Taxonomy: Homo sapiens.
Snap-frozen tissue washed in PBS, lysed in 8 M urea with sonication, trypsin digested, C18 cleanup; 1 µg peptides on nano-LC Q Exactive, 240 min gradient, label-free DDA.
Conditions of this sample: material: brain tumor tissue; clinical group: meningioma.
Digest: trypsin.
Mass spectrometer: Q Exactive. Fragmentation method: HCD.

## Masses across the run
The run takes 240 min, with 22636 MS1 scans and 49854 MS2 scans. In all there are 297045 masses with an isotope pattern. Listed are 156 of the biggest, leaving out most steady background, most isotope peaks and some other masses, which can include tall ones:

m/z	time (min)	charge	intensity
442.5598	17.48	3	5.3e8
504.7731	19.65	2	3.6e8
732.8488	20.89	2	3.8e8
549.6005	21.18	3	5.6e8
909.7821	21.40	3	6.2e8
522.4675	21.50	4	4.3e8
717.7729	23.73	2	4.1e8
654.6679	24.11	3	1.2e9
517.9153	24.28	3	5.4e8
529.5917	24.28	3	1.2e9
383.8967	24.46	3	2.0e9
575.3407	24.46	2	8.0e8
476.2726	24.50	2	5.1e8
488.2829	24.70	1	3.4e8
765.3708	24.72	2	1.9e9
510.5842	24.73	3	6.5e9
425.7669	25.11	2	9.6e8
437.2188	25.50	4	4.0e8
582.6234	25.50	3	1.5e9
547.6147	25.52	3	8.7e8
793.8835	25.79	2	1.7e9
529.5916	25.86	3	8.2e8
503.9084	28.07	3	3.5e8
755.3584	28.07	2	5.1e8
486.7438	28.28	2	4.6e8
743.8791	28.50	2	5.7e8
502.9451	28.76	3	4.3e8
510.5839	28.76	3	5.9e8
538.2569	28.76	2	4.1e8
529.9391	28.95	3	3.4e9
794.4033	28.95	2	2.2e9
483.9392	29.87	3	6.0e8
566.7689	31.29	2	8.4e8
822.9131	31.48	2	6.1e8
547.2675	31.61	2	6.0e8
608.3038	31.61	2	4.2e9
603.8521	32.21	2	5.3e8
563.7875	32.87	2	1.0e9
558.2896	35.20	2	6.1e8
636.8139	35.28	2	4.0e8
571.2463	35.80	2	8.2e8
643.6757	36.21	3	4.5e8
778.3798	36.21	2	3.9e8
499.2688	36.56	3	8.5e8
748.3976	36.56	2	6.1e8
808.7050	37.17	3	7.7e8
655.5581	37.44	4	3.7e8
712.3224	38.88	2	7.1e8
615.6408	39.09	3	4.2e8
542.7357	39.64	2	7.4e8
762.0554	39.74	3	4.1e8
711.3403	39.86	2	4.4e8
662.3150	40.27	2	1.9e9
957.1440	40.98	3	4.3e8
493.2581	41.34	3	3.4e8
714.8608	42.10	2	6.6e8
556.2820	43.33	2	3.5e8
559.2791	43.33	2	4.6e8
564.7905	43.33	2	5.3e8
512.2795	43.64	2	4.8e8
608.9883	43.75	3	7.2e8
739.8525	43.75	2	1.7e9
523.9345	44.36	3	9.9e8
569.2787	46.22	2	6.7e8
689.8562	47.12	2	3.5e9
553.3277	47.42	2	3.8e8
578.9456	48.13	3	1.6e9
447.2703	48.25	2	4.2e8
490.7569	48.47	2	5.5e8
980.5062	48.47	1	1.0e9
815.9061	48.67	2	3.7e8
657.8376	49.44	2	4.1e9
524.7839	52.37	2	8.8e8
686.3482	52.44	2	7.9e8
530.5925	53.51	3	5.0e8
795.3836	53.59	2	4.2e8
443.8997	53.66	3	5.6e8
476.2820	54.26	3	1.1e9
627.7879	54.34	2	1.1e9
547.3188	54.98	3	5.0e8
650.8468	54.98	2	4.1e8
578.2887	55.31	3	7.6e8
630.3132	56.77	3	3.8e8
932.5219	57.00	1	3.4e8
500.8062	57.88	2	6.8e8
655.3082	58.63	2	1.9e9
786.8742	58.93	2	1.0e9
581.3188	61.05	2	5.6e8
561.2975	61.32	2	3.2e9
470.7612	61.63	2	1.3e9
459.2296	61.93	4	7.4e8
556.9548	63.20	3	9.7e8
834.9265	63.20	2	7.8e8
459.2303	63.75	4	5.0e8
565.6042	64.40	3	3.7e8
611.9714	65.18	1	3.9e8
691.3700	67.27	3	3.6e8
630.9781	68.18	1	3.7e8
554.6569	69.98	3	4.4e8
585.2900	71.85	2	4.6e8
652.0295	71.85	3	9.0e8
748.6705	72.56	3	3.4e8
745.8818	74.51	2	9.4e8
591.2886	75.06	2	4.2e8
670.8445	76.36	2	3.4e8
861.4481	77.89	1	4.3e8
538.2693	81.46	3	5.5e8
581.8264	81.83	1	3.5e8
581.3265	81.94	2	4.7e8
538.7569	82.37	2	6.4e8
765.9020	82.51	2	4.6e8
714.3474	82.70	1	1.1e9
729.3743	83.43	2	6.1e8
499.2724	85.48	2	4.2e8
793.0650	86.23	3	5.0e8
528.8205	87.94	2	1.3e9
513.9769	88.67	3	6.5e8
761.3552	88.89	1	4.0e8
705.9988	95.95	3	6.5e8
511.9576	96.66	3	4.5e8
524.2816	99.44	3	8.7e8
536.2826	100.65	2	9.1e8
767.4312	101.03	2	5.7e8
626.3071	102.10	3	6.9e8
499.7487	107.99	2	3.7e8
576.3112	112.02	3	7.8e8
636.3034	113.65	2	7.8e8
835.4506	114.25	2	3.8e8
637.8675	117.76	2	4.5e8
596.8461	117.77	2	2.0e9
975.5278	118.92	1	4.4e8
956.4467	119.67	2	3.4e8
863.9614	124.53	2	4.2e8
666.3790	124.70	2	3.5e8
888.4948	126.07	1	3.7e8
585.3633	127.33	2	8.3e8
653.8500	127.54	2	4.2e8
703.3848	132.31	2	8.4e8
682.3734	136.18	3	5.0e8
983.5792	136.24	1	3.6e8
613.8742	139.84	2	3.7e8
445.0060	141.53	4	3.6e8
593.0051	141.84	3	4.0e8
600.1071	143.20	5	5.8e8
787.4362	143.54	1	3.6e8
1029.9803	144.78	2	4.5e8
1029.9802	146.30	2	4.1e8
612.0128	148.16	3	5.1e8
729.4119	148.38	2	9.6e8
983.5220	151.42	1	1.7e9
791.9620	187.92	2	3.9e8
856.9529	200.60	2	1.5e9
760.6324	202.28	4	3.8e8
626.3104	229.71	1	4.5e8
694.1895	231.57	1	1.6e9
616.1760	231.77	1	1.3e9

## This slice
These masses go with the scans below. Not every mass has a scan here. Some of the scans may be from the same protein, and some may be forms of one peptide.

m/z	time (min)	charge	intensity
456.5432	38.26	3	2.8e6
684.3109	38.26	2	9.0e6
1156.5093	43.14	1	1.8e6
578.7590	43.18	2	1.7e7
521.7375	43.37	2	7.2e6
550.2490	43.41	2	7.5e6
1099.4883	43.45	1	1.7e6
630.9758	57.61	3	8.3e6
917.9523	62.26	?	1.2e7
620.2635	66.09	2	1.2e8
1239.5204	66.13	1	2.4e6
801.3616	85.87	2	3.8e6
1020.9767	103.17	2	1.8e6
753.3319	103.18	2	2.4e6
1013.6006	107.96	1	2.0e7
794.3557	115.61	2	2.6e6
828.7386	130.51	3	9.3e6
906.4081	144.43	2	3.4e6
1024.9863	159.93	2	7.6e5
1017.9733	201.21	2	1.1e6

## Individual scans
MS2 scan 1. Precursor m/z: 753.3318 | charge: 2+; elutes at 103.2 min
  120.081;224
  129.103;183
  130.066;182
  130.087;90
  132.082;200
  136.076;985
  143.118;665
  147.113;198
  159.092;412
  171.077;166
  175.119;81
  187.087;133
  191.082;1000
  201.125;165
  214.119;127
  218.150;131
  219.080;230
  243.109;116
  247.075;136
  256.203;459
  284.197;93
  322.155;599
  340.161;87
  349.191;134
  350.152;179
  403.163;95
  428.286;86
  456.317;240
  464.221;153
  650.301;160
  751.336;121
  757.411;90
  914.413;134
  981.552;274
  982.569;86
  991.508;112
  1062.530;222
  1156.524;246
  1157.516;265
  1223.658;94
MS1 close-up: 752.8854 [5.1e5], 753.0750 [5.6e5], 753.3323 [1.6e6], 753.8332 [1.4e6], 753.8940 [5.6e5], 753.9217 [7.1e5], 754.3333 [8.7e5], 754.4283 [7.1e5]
Peak assignments:
* 147.11 = y1 +K
* 218.15 = y2 +A
* 349.19 = y3 +M
* 464.22 = y4 +D
* 650.30 = y5 +W
* 751.34 = y6 +T
* 914.41 = y7 +Y
* 1156.52 = y10 +GGQ
* 350.15 = b2 +YW
* 129.10 = y1-18
* 130.09 = y1-17
* 201.13 = y2-17
* 322.16 = a2
* 243.11 = int(GGQ)
* 403.16 = int(TWD)
* 136.08 = Imm-Y
* 159.09 = Imm-W
Proposed peptide: YWGGQYTWDMAK
Match probability: 99%

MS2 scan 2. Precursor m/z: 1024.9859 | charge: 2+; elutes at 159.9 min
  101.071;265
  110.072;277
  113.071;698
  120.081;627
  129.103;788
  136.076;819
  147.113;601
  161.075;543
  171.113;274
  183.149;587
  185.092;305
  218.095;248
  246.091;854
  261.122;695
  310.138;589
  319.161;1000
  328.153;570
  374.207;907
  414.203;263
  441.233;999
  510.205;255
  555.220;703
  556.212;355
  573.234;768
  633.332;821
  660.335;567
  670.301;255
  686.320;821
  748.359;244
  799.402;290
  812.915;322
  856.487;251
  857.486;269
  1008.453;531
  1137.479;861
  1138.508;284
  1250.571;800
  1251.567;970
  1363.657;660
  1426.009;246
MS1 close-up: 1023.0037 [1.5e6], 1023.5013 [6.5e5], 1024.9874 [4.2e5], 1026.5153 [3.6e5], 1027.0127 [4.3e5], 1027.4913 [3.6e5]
Peak assignments:
* 147.11 = y1 +K
* 319.16 = y3 +GD
* 633.33 = y5 +WK
* 748.36 = y6 +D
* 1008.45 = y8 +ME
* 1137.48 = y9 +E
* 1250.57 = y10 +I
* 1363.66 = y11 +L
* 246.09 = b2 +[Carbamidomethyl]-MG
* 573.23 = b5 +PTE
* 686.32 = b6 +L
* 799.40 = b7 +L
* 129.10 = y1-18
* 555.22 = b5-18
* 161.08 = a1
* 218.10 = a2
* 310.14 = int(PTE-18)
* 328.15 = int(PTE)
* 441.23 = int(PTEL)
* 1251.57 = y10 13C
Proposed peptide: [Carbamidomethyl]-MGPTELLIEMEDWKGDK
Match probability: 70%
Competing matches: none of these (30%)

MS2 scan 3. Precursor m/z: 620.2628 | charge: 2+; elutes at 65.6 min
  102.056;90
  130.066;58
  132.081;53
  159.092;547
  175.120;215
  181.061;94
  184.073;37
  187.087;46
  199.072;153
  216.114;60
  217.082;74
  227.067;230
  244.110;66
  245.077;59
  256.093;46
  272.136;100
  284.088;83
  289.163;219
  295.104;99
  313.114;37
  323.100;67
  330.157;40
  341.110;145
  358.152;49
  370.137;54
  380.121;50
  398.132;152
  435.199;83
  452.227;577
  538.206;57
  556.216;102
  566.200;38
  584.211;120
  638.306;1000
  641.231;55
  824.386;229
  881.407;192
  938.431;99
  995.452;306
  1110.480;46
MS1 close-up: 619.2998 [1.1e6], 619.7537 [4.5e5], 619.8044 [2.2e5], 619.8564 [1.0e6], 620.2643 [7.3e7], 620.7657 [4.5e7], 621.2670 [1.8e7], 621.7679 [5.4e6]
Peak assignments:
* 175.12 = y1 +R
* 289.16 = y2 +N
* 452.23 = y3 +Y
* 638.31 = y4 +W
* 824.39 = y5 +W
* 881.41 = y6 +G
* 938.43 = y7 +G
* 995.45 = y8 +G
* 1110.48 = y9 +D
* 245.08 = b2 +ED
* 272.14 = y2-17
* 435.20 = y3-17
* 227.07 = b2-18
* 284.09 = b3-18
* 341.11 = b4-18
* 398.13 = b5-18
* 584.21 = b6-18
* 102.06 = a1
* 217.08 = a2
* 216.11 = int(GW-28)
* 244.11 = int(GW)
* 358.15 = int(GGGW)
* 159.09 = Imm-W
Proposed peptide: EDGGGWWYNR
Match probability: 99%

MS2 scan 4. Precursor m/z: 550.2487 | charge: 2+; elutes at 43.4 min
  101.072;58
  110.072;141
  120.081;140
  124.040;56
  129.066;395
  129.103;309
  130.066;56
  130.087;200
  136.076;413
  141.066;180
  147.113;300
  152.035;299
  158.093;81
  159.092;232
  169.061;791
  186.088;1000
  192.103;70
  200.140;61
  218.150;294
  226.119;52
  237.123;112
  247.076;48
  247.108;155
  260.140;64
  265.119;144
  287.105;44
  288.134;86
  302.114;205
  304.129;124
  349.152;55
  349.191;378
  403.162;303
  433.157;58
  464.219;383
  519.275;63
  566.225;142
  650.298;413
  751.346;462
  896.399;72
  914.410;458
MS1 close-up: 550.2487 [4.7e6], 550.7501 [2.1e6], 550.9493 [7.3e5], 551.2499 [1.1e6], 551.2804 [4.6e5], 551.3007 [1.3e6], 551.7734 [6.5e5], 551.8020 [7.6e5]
Against scan 1, this peptide measures about 406.17 Da lighter. Shared peaks include that scan's y1, y2, y3, y4, y5, y6 and y7.
Peak assignments:
* 147.11 = y1 +K
* 218.15 = y2 +A
* 349.19 = y3 +M
* 464.22 = y4 +D
* 650.30 = y5 +W
* 751.35 = y6 +T
* 914.41 = y7 +Y
* 186.09 = b2 +GQ
* 349.15 = b3 +Y
* 129.10 = y1-18
* 130.09 = y1-17
* 200.14 = y2-18
* 896.40 = y7-18
* 169.06 = b2-17
* 158.09 = a2
* 237.12 = int(YT-28)
* 247.08 = int(DM)
* 247.11 = int(YT-18)
* 260.14 = int(TW-28)
* 265.12 = int(YT)
* 288.13 = int(TW)
* 302.11 = int(WD)
* 403.16 = int(TWD)
* 433.16 = int(WDM)
* 566.23 = int(YTWD)
* 101.07 = Imm-Q
* 136.08 = Imm-Y
* 159.09 = Imm-W
Proposed peptide: GQYTWDMAK
Match probability: 99%

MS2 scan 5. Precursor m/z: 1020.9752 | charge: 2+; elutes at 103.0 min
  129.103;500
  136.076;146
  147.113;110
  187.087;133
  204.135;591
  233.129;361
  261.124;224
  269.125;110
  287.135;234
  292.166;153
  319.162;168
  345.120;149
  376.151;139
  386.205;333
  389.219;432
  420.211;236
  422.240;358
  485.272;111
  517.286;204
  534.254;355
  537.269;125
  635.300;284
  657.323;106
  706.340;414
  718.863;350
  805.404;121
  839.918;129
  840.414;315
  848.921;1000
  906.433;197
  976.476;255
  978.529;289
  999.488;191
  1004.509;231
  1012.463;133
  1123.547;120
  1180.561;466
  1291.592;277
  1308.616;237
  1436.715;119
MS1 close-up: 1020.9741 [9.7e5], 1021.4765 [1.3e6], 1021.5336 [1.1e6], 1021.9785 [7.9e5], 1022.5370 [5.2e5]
Peak assignments:
* 147.11 = y1 +K
* 204.14 = y2 +G
* 319.16 = y3 +D
* 420.21 = y4 +T
* 534.25 = y5 +N
* 635.30 = y6 +T
* 706.34 = y7 +A
* 805.40 = y8 +V
* 976.48 = y10 +GN
* 1123.55 = y11 +F
* 1180.56 = y12 +G
* 1308.62 = y13 +Q
* 1436.72 = y14 +K
* 718.86 = y14^2+
* 848.92 = y16^2+ +PY
* 906.43 = y17^2+ +D
* 345.12 = b2 +[Carbamyl]-WD
* 129.10 = y1-18
* 1291.59 = y13-17
* 839.92 = y16-18^2+
* 840.41 = y16-17^2+
* 1012.46 = prec-17^2+
* 233.13 = int(PY-28)
* 261.12 = int(PY)
* 269.13 = int(ATN-18)
* 287.14 = int(ATN)
* 292.17 = int(YK)
* 376.15 = int(DPY)
* 386.21 = int(NVAT)
* 389.22 = int(PYK)
* 136.08 = Imm-Y
Proposed peptide: [Carbamyl]-WDPYKQGFGNVATNTDGK
Match probability: 85%
Competing matches: none of these (15%)

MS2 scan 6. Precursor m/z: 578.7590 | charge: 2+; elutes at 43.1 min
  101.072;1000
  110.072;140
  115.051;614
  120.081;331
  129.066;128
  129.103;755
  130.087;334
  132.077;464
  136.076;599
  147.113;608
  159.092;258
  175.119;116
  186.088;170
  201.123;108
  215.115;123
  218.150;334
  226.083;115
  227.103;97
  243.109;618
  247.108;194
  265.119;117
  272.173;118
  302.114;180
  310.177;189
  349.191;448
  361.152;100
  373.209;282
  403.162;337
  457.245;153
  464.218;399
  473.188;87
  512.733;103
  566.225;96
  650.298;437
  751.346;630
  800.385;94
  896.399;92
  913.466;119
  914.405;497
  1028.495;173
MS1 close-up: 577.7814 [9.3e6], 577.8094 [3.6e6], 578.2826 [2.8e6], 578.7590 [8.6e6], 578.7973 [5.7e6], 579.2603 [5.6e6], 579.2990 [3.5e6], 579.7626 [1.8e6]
Compared with scan 4, this peptide measures about 57.02 Da heavier. Recurring here: that scan's y1, y2, y3, y4, y5, y6 and y7. Moved by the same mass: that scan's b2 to 243.11 (b3 here).
Peak assignments:
* 147.11 = y1 +K
* 218.15 = y2 +A
* 349.19 = y3 +M
* 464.22 = y4 +D
* 650.30 = y5 +W
* 751.35 = y6 +T
* 914.41 = y7 +Y
* 115.05 = b2 +GG
* 243.11 = b3 +Q
* 129.10 = y1-18
* 130.09 = y1-17
* 201.12 = y2-17
* 896.40 = y7-18
* 512.73 = y8-18^2+
* 226.08 = b3-17
* 215.12 = a3
* 186.09 = int(GQ)
* 247.11 = int(YT-18)
* 265.12 = int(YT)
* 302.11 = int(WD)
* 403.16 = int(TWD)
* 566.23 = int(YTWD)
* 101.07 = Imm-Q
* 136.08 = Imm-Y
* 159.09 = Imm-W
Proposed peptide: GGQYTWDMAK
Match probability: 99%

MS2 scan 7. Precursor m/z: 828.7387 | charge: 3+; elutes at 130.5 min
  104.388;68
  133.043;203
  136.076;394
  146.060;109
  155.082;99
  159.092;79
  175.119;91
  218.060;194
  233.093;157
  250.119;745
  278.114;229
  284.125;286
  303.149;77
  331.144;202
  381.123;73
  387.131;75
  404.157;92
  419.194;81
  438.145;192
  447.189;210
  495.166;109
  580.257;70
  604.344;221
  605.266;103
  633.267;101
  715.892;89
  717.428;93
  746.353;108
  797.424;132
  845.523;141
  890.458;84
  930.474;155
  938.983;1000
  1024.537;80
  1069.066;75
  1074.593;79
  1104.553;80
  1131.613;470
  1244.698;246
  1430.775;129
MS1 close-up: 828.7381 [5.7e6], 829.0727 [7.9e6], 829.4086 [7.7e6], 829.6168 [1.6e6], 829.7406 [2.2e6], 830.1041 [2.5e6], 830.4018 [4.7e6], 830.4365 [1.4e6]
Peak assignments:
* 175.12 = y1 +R
* 604.34 = y5
* 717.43 = y6 +I
* 845.52 = y7 +K
* 1074.59 = y9 +ND
* 1131.61 = y10 +G
* 1244.70 = y11 +L
* 1430.78 = y12 +W
* 715.89 = y12^2+
* 797.42 = y13^2+ +Y
* 890.46 = y15^2+ +GE
* 938.98 = y16^2+ +P
* 278.11 = b2 +NY
* 438.15 = b3 +C[Carbamidomethyl]
* 495.17 = b4 +G
* 930.47 = y16-17^2+
* 250.12 = a2
* 155.08 = int(PG)
* 218.06 = int(C[Carbamidomethyl]G)
* 284.13 = int(PGE)
* 331.14 = int(C[Carbamidomethyl]GL)
* 381.12 = int(YC[Carbamidomethyl]G)
* 447.19 = int(PGEY)
* 633.27 = int(PGEYW)
* 746.35 = int(PGEYWL)
* 133.04 = Imm-C(cam)
* 136.08 = Imm-Y
* 159.09 = Imm-W
Proposed peptide: NYC[Carbamidomethyl]GLPGEYWLGNDKISQLTR
Match probability: 99%

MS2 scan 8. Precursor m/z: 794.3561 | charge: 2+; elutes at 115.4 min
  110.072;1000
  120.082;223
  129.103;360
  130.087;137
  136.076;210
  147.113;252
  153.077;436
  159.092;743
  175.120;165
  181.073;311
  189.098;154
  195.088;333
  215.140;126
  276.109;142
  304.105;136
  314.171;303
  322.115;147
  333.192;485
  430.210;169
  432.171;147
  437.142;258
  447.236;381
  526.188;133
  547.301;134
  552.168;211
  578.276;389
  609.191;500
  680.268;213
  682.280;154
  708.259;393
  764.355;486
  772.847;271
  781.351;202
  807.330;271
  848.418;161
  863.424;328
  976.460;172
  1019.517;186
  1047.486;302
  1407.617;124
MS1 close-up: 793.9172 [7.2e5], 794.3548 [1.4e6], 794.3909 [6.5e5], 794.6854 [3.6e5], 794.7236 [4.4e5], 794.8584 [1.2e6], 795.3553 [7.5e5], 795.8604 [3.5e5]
Peak assignments:
* 147.11 = y1 +K
* 333.19 = y2 +W
* 447.24 = y3 +N
* 578.28 = y4 +M
* 764.36 = y5 +W
* 863.42 = y6 +V
* 1019.52 = y8 +GV
* 181.07 = b1 +[Carbamyl]-H
* 129.10 = y1-18
* 130.09 = y1-17
* 430.21 = y3-17
* 153.08 = a1
* 432.17 = int(WMN)
* 110.07 = Imm-H
* 159.09 = Imm-W
Proposed peptide: [Carbamyl]-HGTDDGVVWMNWK
Match probability: 85%
Competing matches: none of these (15%)

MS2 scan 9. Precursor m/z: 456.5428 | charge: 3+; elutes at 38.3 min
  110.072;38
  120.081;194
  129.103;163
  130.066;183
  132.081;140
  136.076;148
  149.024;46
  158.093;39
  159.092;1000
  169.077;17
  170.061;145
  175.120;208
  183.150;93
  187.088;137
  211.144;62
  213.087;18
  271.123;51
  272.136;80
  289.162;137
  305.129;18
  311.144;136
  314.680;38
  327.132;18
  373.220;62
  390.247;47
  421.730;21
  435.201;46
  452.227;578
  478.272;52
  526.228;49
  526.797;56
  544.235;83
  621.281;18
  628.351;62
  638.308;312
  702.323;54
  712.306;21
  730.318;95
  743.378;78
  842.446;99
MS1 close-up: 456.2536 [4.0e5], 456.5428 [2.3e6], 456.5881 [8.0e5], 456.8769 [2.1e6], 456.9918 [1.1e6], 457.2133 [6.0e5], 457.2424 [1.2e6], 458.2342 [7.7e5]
Against scan 3, the neutral mass is about 128.10 Da heavier. Shared peaks include that scan's y1, y2, y3 and y4.
Peak assignments:
* 175.12 = y1 +R
* 289.16 = y2 +N
* 452.23 = y3 +Y
* 638.31 = y4 +W
* 187.09 = b3^2+ +KED
* 544.24 = b6 +GGG
* 730.32 = b7 +W
* 158.09 = y1-17
* 272.14 = y2-17
* 435.20 = y3-17
* 621.28 = y4-17
* 311.14 = y4-17^2+
* 526.23 = b6-18
* 712.31 = b7-18
* 702.32 = a7
* 136.08 = Imm-Y
* 159.09 = Imm-W
Proposed peptide: KEDGGGWWYNR
Match probability: 99%

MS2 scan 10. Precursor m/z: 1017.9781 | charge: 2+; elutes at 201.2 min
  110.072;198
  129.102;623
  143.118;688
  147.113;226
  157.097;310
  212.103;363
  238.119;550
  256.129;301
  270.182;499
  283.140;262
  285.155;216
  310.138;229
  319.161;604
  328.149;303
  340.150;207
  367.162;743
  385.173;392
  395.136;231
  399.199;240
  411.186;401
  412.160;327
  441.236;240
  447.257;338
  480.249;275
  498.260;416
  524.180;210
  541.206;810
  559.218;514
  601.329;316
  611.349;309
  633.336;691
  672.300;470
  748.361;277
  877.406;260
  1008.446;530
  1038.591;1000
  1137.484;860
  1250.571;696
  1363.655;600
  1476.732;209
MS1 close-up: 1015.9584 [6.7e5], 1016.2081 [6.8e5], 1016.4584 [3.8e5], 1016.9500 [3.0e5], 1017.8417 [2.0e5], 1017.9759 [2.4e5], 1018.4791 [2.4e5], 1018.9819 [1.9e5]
Peak assignments:
* 147.11 = y1 +K
* 319.16 = y3 +GD
* 447.26 = y4 +K
* 633.34 = y5 +W
* 748.36 = y6 +D
* 877.41 = y7 +E
* 1008.45 = y8 +M
* 1137.48 = y9 +E
* 1250.57 = y10 +I
* 1363.66 = y11 +L
* 1476.73 = y12 +L
* 559.22 = b5
* 672.30 = b6 +L
* 129.10 = y1-18
* 412.16 = b4-18
* 541.21 = b5-18
* 238.12 = int(GPT-18)
* 256.13 = int(GPT)
* 310.14 = int(PTE-18)
* 328.15 = int(PTE)
* 385.17 = int(GPTE)
* 441.24 = int(PTEL)
Proposed peptide: [Carbamyl]-MGPTELLIEMEDWKGDK
Match probability: 85%
Competing matches: none of these (15%)

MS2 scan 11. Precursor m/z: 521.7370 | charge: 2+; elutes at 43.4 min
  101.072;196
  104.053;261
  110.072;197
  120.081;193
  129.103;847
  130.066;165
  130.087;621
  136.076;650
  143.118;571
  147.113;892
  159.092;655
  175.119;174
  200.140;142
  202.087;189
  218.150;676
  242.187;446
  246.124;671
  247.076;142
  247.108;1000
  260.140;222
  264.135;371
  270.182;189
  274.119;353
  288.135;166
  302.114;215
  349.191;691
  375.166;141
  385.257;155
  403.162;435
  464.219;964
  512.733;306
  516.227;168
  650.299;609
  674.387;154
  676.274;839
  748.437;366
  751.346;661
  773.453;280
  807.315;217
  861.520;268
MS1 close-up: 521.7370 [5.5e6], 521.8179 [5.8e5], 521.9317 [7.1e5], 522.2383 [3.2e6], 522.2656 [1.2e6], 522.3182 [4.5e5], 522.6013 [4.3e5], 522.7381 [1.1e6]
Against scan 4, this peptide measures about 57.02 Da lighter. The peaks in common include scan 4's y1, y2, y3, y4, y5 and y6.
Peak assignments:
* 147.11 = y1 +K
* 218.15 = y2 +A
* 349.19 = y3 +M
* 464.22 = y4 +D
* 650.30 = y5 +W
* 751.35 = y6 +T
* 129.10 = y1-18
* 130.09 = y1-17
* 200.14 = y2-18
* 274.12 = b2-18
* 375.17 = b3-18
* 676.27 = b5-18
* 807.32 = b6-18
* 101.07 = a1
* 264.14 = a2
* 512.73 = prec-18^2+
* 247.08 = int(DM)
* 260.14 = int(TW-28)
* 288.14 = int(TW)
* 302.11 = int(WD)
* 403.16 = int(TWD)
* 104.05 = Imm-M
* 136.08 = Imm-Y
* 159.09 = Imm-W
Proposed peptide: QYTWDMAK
Match probability: 99%

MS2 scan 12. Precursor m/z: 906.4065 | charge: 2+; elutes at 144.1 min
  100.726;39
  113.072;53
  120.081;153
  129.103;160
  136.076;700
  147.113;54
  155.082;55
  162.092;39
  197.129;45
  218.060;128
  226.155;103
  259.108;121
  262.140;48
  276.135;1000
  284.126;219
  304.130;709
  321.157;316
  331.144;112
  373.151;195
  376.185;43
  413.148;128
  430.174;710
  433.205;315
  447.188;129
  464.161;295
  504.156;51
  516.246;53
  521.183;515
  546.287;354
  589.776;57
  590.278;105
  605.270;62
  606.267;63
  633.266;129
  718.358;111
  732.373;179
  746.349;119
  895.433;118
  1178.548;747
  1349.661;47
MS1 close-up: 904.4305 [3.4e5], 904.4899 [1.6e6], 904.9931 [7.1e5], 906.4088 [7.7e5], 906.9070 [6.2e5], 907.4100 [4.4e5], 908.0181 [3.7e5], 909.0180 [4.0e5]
Peak assignments:
* 147.11 = y1 +K
* 262.14 = y2 +D
* 376.19 = y3 +N
* 433.21 = y4 +G
* 546.29 = y5 +L
* 732.37 = y6 +W
* 895.43 = y7 +Y
* 1178.55 = y10 +PGE
* 589.78 = y10^2+
* 304.13 = b2 +[Delta:H(2)C(2)]-NY
* 464.16 = b3 +C[Carbamidomethyl]
* 521.18 = b4 +G
* 129.10 = y1-18
* 504.16 = b4-17
* 113.07 = a1
* 276.14 = a2
* 155.08 = int(PG)
* 218.06 = int(C[Carbamidomethyl]G)
* 284.13 = int(PGE)
* 331.14 = int(C[Carbamidomethyl]GL)
* 447.19 = int(PGEY)
* 633.27 = int(PGEYW)
* 746.35 = int(PGEYWL)
* 136.08 = Imm-Y
Proposed peptide: [Delta:H(2)C(2)]-NYC[Carbamidomethyl]GLPGEYWLGNDK
Match probability: 90%

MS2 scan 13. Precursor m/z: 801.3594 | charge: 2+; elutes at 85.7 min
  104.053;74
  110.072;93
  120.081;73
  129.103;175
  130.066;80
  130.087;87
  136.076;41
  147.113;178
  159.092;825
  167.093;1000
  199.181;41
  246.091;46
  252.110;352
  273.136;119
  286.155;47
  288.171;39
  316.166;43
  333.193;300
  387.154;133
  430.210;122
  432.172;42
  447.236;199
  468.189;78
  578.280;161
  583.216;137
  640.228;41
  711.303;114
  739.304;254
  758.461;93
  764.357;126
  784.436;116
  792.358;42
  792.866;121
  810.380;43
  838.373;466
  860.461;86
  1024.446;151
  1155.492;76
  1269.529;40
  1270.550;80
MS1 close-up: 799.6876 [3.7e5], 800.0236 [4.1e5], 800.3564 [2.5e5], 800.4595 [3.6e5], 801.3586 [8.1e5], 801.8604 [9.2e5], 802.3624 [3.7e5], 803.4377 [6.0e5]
Peak assignments:
* 147.11 = y1 +K
* 333.19 = y2 +W
* 447.24 = y3 +N
* 578.28 = y4 +M
* 764.36 = y5 +W
* 252.11 = b2 +H[Carbamidomethyl]G
* 468.19 = b4 +TD
* 583.22 = b5 +D
* 640.23 = b6 +G
* 739.30 = b7 +V
* 838.37 = b8 +V
* 1024.45 = b9 +W
* 1155.49 = b10 +M
* 1269.53 = b11 +N
* 129.10 = y1-18
* 130.09 = y1-17
* 316.17 = y2-17
* 430.21 = y3-17
* 167.09 = a1
* 711.30 = a7
* 810.38 = a8
* 792.36 = prec-18^2+
* 246.09 = int(MN)
* 286.16 = int(VW)
* 387.15 = int(DDGV)
* 432.17 = int(WMN)
* 104.05 = Imm-M
* 110.07 = Imm-H
* 159.09 = Imm-W
Proposed peptide: H[Carbamidomethyl]GTDDGVVWMNWK
Match probability: 40%
Competing matches: [Carbamidomethyl]-HGTDDGVVWMNWK (30%); none of these (30%)
These differ only in where the modification sits.

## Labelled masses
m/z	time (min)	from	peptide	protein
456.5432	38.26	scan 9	KEDGGGWWYNR	FGB
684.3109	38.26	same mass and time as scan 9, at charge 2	KEDGGGWWYNR	FGB
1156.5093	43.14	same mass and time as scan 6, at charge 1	GGQYTWDMAK	FGB
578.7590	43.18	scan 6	GGQYTWDMAK	FGB
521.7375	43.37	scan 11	QYTWDMAK	FGB
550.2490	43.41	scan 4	GQYTWDMAK	FGB
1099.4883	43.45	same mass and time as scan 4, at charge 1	GQYTWDMAK	FGB
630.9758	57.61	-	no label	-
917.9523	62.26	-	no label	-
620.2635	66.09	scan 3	EDGGGWWYNR	FGB
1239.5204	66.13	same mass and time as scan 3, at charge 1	EDGGGWWYNR	FGB
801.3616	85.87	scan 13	H[Carbamidomethyl]GTDDGVVWMNWK (only a guess)	FGB, if the peptide is right
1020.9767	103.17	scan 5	[Carbamyl]-WDPYKQGFGNVATNTDGK	FGB
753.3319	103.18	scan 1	YWGGQYTWDMAK	FGB
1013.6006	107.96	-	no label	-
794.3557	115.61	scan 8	[Carbamyl]-HGTDDGVVWMNWK	FGB
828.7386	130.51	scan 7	NYC[Carbamidomethyl]GLPGEYWLGNDKISQLTR	FGB
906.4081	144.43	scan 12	[Delta:H(2)C(2)]-NYC[Carbamidomethyl]GLPGEYWLGNDK	FGB
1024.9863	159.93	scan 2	[Carbamidomethyl]-MGPTELLIEMEDWKGDK (uncertain)	FGB, if the peptide is right
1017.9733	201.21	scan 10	[Carbamyl]-MGPTELLIEMEDWKGDK	FGB

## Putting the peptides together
- Scans 1, 3, 4, 5, 6, 7, 8, 9, 10, 11 and 12: 11 peptides of Fibrinogen beta chain (FGB, P02675). These scans cover residues 296-351, 426-436 and 447-471 of its 491 residues. Scans 2 and 13 may belong here too.